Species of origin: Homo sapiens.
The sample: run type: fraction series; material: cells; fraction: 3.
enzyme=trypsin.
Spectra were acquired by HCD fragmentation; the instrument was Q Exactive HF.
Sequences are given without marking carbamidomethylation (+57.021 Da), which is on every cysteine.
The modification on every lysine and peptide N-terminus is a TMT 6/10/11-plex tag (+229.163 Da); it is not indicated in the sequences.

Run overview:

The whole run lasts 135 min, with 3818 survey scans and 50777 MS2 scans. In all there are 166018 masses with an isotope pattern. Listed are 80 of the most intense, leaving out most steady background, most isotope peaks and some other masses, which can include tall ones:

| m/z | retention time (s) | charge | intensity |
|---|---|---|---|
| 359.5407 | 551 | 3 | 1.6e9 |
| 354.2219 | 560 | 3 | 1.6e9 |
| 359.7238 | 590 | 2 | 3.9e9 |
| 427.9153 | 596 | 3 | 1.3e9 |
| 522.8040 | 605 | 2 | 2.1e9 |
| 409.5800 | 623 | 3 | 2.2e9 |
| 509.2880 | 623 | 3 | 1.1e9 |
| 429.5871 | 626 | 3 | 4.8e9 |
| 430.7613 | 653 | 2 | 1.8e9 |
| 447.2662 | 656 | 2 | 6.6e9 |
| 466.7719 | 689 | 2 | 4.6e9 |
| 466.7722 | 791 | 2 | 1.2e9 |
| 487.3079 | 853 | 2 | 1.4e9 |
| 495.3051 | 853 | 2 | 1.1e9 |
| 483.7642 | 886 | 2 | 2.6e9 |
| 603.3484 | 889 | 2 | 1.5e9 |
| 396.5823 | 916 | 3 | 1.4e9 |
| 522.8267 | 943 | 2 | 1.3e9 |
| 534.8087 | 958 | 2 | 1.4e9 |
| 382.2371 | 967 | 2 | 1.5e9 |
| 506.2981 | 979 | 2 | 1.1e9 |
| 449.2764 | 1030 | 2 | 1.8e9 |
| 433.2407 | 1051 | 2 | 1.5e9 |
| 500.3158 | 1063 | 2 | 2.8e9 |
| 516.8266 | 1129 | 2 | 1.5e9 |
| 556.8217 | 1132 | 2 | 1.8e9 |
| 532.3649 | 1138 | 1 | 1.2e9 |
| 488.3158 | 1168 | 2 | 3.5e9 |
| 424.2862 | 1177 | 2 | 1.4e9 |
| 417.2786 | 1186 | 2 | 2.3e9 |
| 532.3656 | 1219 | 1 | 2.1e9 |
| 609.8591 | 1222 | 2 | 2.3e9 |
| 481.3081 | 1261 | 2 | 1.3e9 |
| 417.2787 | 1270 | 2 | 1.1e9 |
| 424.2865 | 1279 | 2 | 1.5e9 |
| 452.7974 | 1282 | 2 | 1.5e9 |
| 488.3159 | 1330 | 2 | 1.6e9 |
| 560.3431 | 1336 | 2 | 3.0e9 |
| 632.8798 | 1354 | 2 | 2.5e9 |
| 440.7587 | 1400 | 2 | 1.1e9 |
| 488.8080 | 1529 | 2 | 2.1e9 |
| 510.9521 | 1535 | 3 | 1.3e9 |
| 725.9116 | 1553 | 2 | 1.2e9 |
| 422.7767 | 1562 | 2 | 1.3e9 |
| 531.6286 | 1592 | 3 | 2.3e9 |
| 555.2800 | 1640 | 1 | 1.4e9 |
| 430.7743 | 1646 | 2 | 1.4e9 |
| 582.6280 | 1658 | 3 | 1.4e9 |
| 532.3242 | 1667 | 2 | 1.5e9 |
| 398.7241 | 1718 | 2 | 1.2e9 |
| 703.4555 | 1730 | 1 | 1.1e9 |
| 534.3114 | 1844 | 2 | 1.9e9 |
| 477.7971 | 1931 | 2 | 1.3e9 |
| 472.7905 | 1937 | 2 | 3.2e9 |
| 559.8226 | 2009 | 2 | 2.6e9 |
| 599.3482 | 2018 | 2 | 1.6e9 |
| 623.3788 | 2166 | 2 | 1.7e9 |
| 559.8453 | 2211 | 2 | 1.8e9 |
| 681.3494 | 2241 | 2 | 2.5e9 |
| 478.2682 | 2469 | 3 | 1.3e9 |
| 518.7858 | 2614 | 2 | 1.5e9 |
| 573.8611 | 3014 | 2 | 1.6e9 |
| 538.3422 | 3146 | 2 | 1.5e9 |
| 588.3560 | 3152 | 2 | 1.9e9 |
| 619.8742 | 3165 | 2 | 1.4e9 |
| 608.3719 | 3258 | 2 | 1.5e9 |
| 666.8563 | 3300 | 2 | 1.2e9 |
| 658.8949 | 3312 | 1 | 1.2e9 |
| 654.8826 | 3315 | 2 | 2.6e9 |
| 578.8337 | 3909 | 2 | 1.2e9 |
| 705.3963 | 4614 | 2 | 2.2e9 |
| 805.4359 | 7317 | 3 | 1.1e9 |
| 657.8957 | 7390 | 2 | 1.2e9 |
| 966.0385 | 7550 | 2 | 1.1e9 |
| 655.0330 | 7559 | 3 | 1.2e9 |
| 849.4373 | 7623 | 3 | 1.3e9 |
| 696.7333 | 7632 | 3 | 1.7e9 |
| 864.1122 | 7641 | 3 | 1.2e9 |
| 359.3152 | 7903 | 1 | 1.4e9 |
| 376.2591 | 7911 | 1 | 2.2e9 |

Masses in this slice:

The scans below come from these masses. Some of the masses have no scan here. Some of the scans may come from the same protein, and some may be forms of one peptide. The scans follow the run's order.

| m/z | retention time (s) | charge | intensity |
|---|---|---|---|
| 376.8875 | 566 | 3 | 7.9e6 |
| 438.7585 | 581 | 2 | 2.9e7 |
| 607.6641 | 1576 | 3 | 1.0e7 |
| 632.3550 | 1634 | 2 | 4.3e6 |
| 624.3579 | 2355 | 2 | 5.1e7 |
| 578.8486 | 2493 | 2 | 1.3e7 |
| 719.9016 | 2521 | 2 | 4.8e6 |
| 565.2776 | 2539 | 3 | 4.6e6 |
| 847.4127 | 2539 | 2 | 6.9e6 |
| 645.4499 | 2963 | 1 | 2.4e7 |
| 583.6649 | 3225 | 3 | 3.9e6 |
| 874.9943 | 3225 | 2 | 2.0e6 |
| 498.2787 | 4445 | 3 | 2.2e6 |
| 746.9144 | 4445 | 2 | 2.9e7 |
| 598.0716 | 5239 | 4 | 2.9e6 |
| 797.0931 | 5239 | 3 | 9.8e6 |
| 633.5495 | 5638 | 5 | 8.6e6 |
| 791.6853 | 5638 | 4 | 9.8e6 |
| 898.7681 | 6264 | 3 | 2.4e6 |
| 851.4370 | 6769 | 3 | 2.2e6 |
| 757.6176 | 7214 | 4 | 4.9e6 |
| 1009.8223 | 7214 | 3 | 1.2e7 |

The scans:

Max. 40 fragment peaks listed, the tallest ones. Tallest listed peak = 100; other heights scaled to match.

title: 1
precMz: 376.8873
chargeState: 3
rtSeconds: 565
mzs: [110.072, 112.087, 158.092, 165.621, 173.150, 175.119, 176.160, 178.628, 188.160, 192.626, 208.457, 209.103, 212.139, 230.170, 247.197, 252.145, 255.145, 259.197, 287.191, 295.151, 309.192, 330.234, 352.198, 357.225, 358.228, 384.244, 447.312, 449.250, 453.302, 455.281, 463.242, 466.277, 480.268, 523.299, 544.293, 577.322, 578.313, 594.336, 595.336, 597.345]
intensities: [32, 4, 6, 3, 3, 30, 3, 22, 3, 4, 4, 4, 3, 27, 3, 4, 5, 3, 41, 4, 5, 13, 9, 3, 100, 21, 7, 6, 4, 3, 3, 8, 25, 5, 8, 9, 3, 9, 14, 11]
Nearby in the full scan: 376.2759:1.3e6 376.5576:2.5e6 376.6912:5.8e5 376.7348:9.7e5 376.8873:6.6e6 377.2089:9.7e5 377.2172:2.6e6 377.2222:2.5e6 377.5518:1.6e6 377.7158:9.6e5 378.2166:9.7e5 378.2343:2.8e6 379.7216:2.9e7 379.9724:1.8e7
Marked peaks: imm H 110.072 | imm R-NH3 112.087 | y1-NH3 158.092 | y1 175.119 | internal AH 209.103 | cleaved tag 230.170 | y2-NH3 295.151 | a1 330.234 | b1 358.228 | b2 455.281 | y4-NH3 463.242 | y4 480.268 | y5 577.322
Top hit: QPPPPAHR
Confidence: 99%

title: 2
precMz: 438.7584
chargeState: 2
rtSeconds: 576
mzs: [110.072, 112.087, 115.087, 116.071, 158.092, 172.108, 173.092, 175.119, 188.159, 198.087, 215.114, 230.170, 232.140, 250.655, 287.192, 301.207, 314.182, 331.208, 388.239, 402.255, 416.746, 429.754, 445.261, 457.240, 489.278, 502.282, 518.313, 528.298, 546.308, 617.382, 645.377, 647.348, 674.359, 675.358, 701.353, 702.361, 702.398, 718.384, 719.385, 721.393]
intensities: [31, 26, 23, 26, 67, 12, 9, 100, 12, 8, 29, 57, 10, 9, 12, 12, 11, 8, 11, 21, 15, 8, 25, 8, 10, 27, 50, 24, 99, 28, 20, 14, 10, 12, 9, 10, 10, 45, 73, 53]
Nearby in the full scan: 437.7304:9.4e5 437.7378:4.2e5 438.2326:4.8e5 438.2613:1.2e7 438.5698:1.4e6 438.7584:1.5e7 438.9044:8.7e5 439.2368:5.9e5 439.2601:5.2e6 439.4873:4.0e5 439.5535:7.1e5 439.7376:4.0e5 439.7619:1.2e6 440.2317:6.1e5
Marked peaks: imm R-NH3 112.087 | y1-NH3 158.092 | y1 175.119 | y2-NH3 215.114 | cleaved tag 230.170 | y2 232.140 | b1 287.192 | y3-NH3 314.182 | y3 331.208 | b2 388.239 | p-H2O²⁺ 429.754 | b3 445.261 | y5 489.278 | a4 518.313 | b4-H2O 528.298 | b4 546.308 | a5 617.382 | b5 645.377 | b6 702.398
Top hit: GTGTVGR
Confidence: 99%

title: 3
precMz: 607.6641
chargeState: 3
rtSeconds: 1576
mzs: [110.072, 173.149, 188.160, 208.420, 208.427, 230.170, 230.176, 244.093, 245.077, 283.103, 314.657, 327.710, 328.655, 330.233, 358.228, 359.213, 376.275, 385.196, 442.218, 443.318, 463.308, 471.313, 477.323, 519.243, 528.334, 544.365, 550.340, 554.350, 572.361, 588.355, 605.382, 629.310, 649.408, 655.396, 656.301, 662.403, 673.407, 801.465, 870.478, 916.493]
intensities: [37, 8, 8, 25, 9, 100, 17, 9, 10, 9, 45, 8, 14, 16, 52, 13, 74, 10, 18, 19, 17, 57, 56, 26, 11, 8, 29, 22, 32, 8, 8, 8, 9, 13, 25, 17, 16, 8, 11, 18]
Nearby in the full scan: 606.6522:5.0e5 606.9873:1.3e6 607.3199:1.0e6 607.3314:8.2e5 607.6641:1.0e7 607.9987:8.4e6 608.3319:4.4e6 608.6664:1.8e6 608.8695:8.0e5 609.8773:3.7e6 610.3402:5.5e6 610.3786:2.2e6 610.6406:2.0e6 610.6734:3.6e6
Marked peaks: cleaved tag 230.170 | internal QD 244.093 | internal DE 245.077 | a2 330.233 | b2 358.228 | y1 376.275 | a3 443.318 | b3 471.313 | y2 477.323 | a4 544.365 | b4-H2O 554.350 | b4 572.361 | y3-NH3 588.355 | y3 605.382 | b5-H2O 655.396 | y4 662.403 | b5 673.407 | b6 801.465 | b7 916.493
Top hit: GALTTQDENGQTK
Confidence: 99%

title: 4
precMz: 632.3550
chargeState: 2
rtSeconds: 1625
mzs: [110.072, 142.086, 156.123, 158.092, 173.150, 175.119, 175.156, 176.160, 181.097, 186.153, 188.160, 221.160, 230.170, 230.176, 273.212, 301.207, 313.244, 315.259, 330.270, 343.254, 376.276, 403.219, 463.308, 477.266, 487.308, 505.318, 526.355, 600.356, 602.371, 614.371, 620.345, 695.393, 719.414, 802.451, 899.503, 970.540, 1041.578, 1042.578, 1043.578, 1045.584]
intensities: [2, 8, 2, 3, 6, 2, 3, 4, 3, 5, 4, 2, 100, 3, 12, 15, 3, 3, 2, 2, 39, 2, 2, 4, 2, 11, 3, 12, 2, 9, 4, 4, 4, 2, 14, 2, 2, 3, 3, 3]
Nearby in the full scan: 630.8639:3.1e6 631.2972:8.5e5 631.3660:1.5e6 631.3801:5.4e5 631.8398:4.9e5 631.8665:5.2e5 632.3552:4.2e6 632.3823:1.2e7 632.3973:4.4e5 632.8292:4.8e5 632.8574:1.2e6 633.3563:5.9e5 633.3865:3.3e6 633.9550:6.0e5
Marked peaks: cleaved tag 230.170 | a1 273.212 | b1 301.207 | y1 376.276 | y2-H2O 487.308 | y2 505.318 | p-CH4SO²⁺ 600.356 | y3 620.345 | b5-CH4SO 695.393 | y4 719.414 | y5-CH4SO 802.451 | y6-CH4SO 899.503
Top hit: APM(+15.99)VDEK
Confidence: 99%

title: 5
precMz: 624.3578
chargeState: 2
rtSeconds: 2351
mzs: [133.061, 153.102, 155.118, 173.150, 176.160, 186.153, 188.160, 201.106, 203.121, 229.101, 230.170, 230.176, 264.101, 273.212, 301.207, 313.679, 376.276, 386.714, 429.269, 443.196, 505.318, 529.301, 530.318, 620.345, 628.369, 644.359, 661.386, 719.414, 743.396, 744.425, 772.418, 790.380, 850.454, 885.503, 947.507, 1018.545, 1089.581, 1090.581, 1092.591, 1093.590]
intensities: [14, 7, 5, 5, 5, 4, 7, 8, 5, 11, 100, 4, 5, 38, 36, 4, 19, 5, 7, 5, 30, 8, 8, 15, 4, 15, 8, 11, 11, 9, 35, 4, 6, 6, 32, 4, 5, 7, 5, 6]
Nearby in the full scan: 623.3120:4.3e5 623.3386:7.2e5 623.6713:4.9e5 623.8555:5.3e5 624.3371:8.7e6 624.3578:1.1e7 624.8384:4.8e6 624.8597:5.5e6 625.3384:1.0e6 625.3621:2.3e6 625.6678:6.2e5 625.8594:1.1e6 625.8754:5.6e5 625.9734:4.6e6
Relative to scan 4, the neutral mass is about 15.99 Da lighter. Recurring here: that scan's b1, y1, y2, y3 and y4.
Marked peaks: internal PM-CO 201.106 | internal PM 229.101 | cleaved tag 230.170 | a1 273.212 | b1 301.207 | y1 376.276 | internal PMVD 443.196 | y2 505.318 | b3 529.301 | y3 620.345 | b4 628.369 | y4 719.414 | b5 743.396 | y5 850.454 | y6 947.507
Top hit: APMVDEK
Confidence: 99%

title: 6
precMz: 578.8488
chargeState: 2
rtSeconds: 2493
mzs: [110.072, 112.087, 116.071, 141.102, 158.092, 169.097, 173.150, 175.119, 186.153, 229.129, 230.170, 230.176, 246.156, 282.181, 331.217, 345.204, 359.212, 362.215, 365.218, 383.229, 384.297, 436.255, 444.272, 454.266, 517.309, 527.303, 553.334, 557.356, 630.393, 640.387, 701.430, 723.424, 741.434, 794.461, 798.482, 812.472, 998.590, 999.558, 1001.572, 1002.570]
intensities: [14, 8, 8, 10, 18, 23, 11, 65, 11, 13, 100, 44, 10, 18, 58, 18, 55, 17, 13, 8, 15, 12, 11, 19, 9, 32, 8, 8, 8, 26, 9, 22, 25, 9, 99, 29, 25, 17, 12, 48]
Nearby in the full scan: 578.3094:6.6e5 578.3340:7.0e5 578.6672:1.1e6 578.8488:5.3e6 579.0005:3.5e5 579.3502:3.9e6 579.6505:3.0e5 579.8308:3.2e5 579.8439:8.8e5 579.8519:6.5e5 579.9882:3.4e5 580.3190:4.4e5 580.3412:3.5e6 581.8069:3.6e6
Marked peaks: imm R-NH3 112.087 | internal PA-CO 141.102 | y1-NH3 158.092 | internal PA 169.097 | y1 175.119 | y2-NH3 229.129 | cleaved tag 230.170 | y2 246.156 | internal PAL 282.181 | a1 331.217 | b1 359.212 | internal PALT 383.229 | internal PALTA 454.266 | y5 517.309 | b3 527.303 | internal PALTAV 553.334 | y6 630.393 | b4 640.387 | y7 701.430 | b5-H2O 723.424 | b5 741.434 | b6-H2O 794.461 | y8 798.482 | b6 812.472
Top hit: EPALTAVAR
Confidence: 99%

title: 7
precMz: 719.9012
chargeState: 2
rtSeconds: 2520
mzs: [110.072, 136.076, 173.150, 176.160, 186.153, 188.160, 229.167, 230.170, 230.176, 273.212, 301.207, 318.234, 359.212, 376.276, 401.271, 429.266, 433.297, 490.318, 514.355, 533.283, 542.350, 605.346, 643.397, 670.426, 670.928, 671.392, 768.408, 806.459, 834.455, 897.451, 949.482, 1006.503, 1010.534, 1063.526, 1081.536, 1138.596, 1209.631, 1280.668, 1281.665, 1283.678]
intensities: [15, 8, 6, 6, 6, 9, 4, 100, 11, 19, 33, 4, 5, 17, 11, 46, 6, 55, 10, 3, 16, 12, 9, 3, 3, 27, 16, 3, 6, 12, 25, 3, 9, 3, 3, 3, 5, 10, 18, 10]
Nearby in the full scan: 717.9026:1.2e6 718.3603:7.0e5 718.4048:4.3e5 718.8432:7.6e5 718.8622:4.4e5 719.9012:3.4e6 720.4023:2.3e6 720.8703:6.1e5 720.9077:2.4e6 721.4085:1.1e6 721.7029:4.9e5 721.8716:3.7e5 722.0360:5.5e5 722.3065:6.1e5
Marked peaks: imm Y 136.076 | cleaved tag 230.170 | a1 273.212 | b1 301.207 | y1 376.276 | a2 401.271 | b2 429.266 | y2 433.297 | y3 490.318 | a3 514.355 | b3 542.350 | y4 605.346 | a4 643.397 | b4 671.392 | y5 768.408 | a5 806.459 | b5 834.455 | y6 897.451 | b6 949.482 | b7 1006.503 | y7 1010.534 | b8 1063.526 | y8 1138.596
Top hit: AQLEYDGGK
Confidence: 99%

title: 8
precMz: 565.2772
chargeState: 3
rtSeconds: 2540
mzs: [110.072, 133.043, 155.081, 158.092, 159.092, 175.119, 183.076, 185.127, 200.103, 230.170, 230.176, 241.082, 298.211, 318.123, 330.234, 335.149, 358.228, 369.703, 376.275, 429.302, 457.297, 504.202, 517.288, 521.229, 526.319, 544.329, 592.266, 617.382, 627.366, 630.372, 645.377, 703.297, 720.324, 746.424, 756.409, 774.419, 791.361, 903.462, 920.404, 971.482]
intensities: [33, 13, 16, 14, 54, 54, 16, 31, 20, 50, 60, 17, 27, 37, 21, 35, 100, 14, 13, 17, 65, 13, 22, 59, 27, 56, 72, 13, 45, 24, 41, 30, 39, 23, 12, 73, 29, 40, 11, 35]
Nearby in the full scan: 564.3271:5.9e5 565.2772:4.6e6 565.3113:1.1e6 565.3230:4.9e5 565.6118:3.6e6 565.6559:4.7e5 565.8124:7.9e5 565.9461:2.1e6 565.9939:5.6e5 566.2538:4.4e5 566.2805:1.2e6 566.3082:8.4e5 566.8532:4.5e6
Marked peaks: imm C(cam) 133.043 | y1-NH3 158.092 | imm W 159.092 | y1 175.119 | internal AQ 200.103 | cleaved tag 230.170 | y2-NH3 318.123 | a1 330.234 | y2 335.149 | b1 358.228 | a2 429.302 | b2 457.297 | y3-NH3 504.202 | y3 521.229 | b3-H2O 526.319 | b3 544.329 | y4 592.266 | a4 617.382 | b4-H2O 627.366 | b4 645.377 | y5-NH3 703.297 | y5 720.324 | a5 746.424 | b5-H2O 756.409 | b5 774.419 | y6 791.361 | b6 903.462 | y7 920.404
Top hit: QVSTEEAQAWCR
Confidence: 99%

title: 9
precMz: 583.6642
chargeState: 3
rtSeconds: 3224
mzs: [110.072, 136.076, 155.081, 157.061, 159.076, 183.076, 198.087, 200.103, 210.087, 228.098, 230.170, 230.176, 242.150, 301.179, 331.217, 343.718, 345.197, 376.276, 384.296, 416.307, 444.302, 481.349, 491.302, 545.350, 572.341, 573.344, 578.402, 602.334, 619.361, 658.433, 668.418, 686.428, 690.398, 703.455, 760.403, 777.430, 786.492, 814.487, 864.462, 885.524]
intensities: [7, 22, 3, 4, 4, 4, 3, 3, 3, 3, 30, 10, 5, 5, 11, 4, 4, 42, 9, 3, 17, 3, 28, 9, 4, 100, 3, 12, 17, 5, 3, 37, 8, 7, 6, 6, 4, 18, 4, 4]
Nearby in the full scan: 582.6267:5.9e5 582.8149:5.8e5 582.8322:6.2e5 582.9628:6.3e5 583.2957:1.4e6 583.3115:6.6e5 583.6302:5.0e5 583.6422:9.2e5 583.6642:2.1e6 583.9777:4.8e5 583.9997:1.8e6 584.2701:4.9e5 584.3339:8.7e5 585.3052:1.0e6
Marked peaks: internal AS 159.076 | internal QA 200.103 | cleaved tag 230.170 | internal LQ 242.150 | y3-H2O²⁺ 301.179 | b1 331.217 | y1 376.276 | a2 416.307 | b2 444.302 | y2 491.302 | a3 545.350 | b3 573.344 | y3-NH3 602.334 | y3 619.361 | a4 658.433 | b4-H2O 668.418 | b4 686.428 | y4 690.398 | y5-NH3 760.403 | y5 777.430 | a5 786.492 | b5 814.487 | y6 864.462 | b6 885.524
Top hit: TLELQASSAQDK
Confidence: 99%

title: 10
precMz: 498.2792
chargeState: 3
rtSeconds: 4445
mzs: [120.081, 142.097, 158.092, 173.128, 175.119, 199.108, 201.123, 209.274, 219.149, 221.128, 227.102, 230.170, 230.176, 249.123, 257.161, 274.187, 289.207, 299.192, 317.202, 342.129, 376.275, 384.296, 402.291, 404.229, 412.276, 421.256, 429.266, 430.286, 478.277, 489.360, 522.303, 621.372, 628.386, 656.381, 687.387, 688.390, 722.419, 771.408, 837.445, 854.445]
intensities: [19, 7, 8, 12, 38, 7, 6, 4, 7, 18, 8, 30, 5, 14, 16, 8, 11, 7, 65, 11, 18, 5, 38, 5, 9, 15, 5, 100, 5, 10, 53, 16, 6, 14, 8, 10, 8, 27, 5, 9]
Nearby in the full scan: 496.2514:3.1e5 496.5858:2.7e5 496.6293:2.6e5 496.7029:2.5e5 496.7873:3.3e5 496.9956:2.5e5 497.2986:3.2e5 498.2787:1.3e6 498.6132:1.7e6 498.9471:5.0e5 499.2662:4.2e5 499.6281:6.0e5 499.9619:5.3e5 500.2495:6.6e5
Marked peaks: imm F 120.081 | y1-NH3 158.092 | internal TV-CO 173.128 | y1 175.119 | internal PE-CO 199.108 | internal TV 201.123 | internal TF-CO 221.128 | internal PE 227.102 | cleaved tag 230.170 | internal TF 249.123 | y2-NH3 257.161 | y2 274.187 | a1 289.207 | b1 317.202 | internal PED 342.129 | a2 402.291 | y3-NH3 404.229 | b2-H2O 412.276 | y3 421.256 | b2 430.286 | y4 522.303 | y5 621.372 | a4 628.386 | b4 656.381 | y6 722.419 | b5 771.408 | y7 837.445 | b6-H2O 854.445
Top hit: SIPEDTVTFVR
Confidence: 99%

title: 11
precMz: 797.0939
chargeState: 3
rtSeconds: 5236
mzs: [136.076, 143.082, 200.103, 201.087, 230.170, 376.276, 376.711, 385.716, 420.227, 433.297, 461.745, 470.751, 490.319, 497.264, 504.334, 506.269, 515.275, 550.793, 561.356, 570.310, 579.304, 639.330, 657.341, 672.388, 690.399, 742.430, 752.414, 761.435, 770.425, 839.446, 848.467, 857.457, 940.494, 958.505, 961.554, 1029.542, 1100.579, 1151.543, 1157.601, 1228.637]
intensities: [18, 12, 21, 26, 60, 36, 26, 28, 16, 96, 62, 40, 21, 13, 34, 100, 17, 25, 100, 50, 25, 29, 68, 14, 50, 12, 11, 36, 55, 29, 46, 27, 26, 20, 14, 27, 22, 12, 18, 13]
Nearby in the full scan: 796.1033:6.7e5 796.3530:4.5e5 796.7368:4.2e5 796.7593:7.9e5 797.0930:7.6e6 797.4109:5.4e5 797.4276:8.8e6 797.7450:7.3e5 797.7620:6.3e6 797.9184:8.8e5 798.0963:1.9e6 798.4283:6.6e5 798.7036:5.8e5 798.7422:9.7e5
Marked peaks: internal AA 143.082 | internal AAG 200.103 | internal AE 201.087 | cleaved tag 230.170 | y1 376.276 | y2 433.297 | y3 504.334 | y4 561.356 | b4 570.310 | b5-H2O 639.330 | b5 657.341 | y5-H2O 672.388 | y5 690.399 | a6 742.430 | b6-H2O 752.414 | y6 761.435 | b6 770.425 | b7-H2O 839.446 | y7 848.467 | b7 857.457 | b8-H2O 940.494 | b8 958.505 | y8 961.554 | b9 1029.542 | b10 1100.579 | b11 1157.601 | b12 1228.637
Top hit: GPADSLSTAAGAAELSAEGAGK
Confidence: 99%

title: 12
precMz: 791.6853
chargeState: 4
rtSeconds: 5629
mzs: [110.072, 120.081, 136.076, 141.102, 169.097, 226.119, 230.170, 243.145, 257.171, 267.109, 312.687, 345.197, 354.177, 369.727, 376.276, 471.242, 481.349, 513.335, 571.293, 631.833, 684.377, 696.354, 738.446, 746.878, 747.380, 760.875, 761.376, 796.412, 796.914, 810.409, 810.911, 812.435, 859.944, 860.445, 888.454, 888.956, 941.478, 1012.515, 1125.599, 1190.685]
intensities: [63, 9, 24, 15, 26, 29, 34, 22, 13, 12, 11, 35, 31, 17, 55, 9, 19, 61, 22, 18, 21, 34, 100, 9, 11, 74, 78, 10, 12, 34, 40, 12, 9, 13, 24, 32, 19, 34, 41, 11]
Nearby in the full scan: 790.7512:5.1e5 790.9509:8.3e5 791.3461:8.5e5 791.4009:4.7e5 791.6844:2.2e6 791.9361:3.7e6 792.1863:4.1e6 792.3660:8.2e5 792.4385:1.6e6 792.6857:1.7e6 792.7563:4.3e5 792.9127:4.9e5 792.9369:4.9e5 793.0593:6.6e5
Marked peaks: imm H 110.072 | internal PA-CO 141.102 | internal PA 169.097 | internal PQ 226.119 | cleaved tag 230.170 | y2²⁺ 257.171 | internal HE 267.109 | y3-NH3²⁺ 312.687 | b1 345.197 | internal PAGQ 354.177 | y4²⁺ 369.727 | y1 376.276 | y2 513.335 | b3 571.293 | b9²⁺ 631.833 | b4 684.377 | b10²⁺ 696.354 | y4 738.446 | b11²⁺ 760.875 | b11²⁺+i 761.376 | b12²⁺ 810.409 | b12²⁺+i 810.911 | b5 812.435 | b13²⁺ 859.944 | b13²⁺+i 860.445 | b14²⁺ 888.454 | b14²⁺+i 888.956 | b6 941.478 | b7 1012.515 | b8 1125.599 | y9 1190.685
Top hit: DPEIQEALHEEVVGVVPAGQVPQHK
Confidence: 99%

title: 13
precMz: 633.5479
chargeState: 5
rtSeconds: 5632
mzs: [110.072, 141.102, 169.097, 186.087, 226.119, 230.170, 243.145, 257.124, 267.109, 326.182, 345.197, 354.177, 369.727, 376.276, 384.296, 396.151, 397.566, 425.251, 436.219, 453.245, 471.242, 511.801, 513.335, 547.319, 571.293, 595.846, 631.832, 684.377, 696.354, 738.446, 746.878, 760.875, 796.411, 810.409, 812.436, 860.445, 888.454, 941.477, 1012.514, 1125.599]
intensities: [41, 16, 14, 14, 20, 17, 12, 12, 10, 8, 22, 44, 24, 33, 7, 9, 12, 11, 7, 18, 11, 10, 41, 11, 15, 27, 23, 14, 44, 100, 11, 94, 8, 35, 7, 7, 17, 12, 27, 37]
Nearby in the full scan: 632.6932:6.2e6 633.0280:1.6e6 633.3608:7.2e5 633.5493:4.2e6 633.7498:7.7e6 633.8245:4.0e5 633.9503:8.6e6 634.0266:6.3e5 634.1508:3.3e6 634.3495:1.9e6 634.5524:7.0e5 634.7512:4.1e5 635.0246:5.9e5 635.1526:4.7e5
Same neutral mass as scan 12, in a different charge state and at about the same time. The peaks in common include scan 12's b10²⁺, b11²⁺, b12²⁺, b14²⁺, y1, y2, y4 and y4²⁺.
Marked peaks: imm H 110.072 | internal PA-CO 141.102 | internal PA 169.097 | internal GQ 186.087 | internal PQ 226.119 | cleaved tag 230.170 | internal AGQ 257.124 | internal HE 267.109 | b1 345.197 | internal PAGQ 354.177 | y4²⁺ 369.727 | y1 376.276 | internal HEE 396.151 | y9³⁺ 397.566 | internal QVPQ 453.245 | y7²⁺ 511.801 | y2 513.335 | y8²⁺ 547.319 | b3 571.293 | y9²⁺ 595.846 | b9²⁺ 631.832 | b4 684.377 | b10²⁺ 696.354 | y4 738.446 | b11²⁺ 760.875 | b12²⁺ 810.409 | b5 812.436 | b14²⁺ 888.454 | b6 941.477 | b7 1012.514 | b8 1125.599
Top hit: DPEIQEALHEEVVGVVPAGQVPQHK
Confidence: 99%

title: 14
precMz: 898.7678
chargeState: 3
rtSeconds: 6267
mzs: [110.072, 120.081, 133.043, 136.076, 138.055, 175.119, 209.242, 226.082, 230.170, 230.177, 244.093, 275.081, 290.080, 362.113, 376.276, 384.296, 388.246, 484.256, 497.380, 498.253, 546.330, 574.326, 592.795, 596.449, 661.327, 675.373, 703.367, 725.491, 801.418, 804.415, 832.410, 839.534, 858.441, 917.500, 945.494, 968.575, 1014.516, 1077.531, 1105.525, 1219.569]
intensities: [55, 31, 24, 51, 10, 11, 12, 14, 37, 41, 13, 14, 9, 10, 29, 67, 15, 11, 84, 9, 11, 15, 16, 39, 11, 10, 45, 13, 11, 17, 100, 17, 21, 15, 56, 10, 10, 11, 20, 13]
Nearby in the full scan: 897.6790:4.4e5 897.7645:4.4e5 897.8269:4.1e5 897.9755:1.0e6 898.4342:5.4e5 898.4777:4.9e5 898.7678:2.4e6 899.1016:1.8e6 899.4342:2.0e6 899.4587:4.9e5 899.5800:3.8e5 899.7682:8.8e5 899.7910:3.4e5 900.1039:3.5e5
Marked peaks: imm H 110.072 | imm F 120.081 | y1 175.119 | cleaved tag 230.170 | b7²⁺ 498.253 | y6 661.327 | b5 801.418 | b6 858.441
Top hit: DLEVDGHFVTM(+15.99)QIWDTAGQER isolated at M+2
Confidence: 30%
Lower-ranked matches: MTESGMAREESDDELSLGHGRR isolated at M+2, 10%; DLEVDGHFVTMQIW(+15.99)DTAGQER isolated at M+2, 5%; another sequence or form, 55%

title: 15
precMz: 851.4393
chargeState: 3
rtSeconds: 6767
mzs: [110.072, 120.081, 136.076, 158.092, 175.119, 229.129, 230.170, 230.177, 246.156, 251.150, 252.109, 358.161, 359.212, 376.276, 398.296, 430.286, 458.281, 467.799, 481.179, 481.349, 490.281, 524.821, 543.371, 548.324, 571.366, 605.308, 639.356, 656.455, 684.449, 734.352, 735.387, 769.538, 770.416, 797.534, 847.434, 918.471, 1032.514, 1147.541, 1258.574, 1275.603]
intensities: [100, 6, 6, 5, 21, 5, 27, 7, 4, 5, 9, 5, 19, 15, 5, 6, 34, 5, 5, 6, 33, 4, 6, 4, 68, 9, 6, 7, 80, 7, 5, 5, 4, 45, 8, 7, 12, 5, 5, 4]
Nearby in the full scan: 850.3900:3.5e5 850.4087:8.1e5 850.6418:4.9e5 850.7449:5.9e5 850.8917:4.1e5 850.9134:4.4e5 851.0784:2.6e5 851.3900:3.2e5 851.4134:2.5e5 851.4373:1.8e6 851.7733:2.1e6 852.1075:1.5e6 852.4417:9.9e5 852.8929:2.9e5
Marked peaks: imm H 110.072 | y1-NH3 158.092 | y1 175.119 | y2-NH3 229.129 | cleaved tag 230.170 | y2 246.156 | internal LH 251.150 | internal HN 252.109 | internal LED 358.161 | b1 359.212 | a2 430.286 | b2 458.281 | b6²⁺ 467.799 | internal HNND 481.179 | y4 490.281 | b7²⁺ 524.821 | a3 543.371 | b3 571.366 | y5 605.308 | b9²⁺ 639.356 | a4 656.455 | b4 684.449 | y6 734.352 | a5 769.538 | b5 797.534 | y7 847.434 | y8 918.471 | y9 1032.514 | y10 1147.541 | y11-NH3 1258.574 | y11 1275.603
Top hit: EVLLLHNNDQDNALEDLMAR
Confidence: 99%

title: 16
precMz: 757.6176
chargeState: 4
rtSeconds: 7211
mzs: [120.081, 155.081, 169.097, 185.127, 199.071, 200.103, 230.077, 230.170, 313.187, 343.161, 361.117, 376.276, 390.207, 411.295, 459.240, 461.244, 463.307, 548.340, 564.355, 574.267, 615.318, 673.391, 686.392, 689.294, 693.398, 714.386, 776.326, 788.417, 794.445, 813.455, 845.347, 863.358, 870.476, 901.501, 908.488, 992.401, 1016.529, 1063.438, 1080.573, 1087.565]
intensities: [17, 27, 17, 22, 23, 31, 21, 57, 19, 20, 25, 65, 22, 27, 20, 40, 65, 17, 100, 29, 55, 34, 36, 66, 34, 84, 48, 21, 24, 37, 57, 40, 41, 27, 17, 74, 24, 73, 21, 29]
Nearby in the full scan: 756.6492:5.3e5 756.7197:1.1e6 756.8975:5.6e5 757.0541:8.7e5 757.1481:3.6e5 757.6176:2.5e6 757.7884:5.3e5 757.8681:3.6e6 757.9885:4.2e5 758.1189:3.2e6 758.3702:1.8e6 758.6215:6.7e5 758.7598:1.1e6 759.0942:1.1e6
Marked peaks: internal LA 185.127 | internal AQ 200.103 | internal ND 230.077 | cleaved tag 230.170 | internal LAQ 313.187 | internal NDI 343.161 | internal MND 361.117 | y1 376.276 | b2 459.240 | y2 463.307 | y3 564.355 | b3 574.267 | b4 689.294 | y4 693.398 | b5 776.326 | y5 794.445 | b6-H2O 845.347 | b6 863.358 | y6 908.488 | b7 992.401 | b8 1063.438 | y8 1080.573
Top hit: NDDDSSEAMNDILAQVATNTETSK
Confidence: 99%

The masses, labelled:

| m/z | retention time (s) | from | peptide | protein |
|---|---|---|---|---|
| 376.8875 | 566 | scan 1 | QPPPPAHR | IRF2BP2 |
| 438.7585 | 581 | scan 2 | GTGTVGR | OGFR |
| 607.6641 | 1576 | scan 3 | GALTTQDENGQTK | AKAP8L |
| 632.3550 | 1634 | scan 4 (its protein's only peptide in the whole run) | APM(+15.99)VDEK | SLC39A14 (rests on one peptide) |
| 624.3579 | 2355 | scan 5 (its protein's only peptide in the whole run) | APMVDEK | SLC39A14 (rests on one peptide) |
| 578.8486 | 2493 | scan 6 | EPALTAVAR | a variant or close relative of IRF2BP2 |
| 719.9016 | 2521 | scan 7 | AQLEYDGGK | FGD4 |
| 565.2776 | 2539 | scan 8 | QVSTEEAQAWCR | RAB9A |
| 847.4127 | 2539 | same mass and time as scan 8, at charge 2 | QVSTEEAQAWCR | RAB9A |
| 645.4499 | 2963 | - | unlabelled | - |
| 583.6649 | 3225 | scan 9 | TLELQASSAQDK | FGD4 |
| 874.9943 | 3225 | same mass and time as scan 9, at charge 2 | TLELQASSAQDK | FGD4 |
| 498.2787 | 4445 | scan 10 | SIPEDTVTFVR | CYP27A1 |
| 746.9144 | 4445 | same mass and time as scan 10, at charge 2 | SIPEDTVTFVR | CYP27A1 |
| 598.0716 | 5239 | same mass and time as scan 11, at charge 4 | GPADSLSTAAGAAELSAEGAGK | IRF2BP2 |
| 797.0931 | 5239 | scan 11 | GPADSLSTAAGAAELSAEGAGK | IRF2BP2 |
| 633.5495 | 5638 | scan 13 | DPEIQEALHEEVVGVVPAGQVPQHK | CYP27A1 |
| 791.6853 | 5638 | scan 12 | DPEIQEALHEEVVGVVPAGQVPQHK | CYP27A1 |
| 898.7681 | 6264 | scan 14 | DLEVDGHFVTM(+15.99)QIWDTAGQER isolated at M+2 (only a guess) | RAB9A, if the peptide is right |
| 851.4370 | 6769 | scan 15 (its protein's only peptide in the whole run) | EVLLLHNNDQDNALEDLMAR | UBAP1 (rests on one peptide) |
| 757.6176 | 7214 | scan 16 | NDDDSSEAMNDILAQVATNTETSK | AP1G1 |
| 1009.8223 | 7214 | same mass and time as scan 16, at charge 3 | NDDDSSEAMNDILAQVATNTETSK | AP1G1 |

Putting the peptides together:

- Scans 1, 6 and 11: 3 peptides of Interferon regulatory factor 2-binding protein 2 (IRF2BP2, Q7Z5L9) or of its close relatives.
- Scans 7 and 9: 2 peptides of FYVE, RhoGEF and PH domain-containing protein 4 (FGD4, Q96M96). These scans cover residues 498-509 and 598-606 of its 766 residues.
- Scans 10, 12 and 13: 2 peptides of Sterol 26-hydroxylase, mitochondrial (CYP27A1, Q02318). These scans cover residues 232-242 and 354-378 of its 531 residues.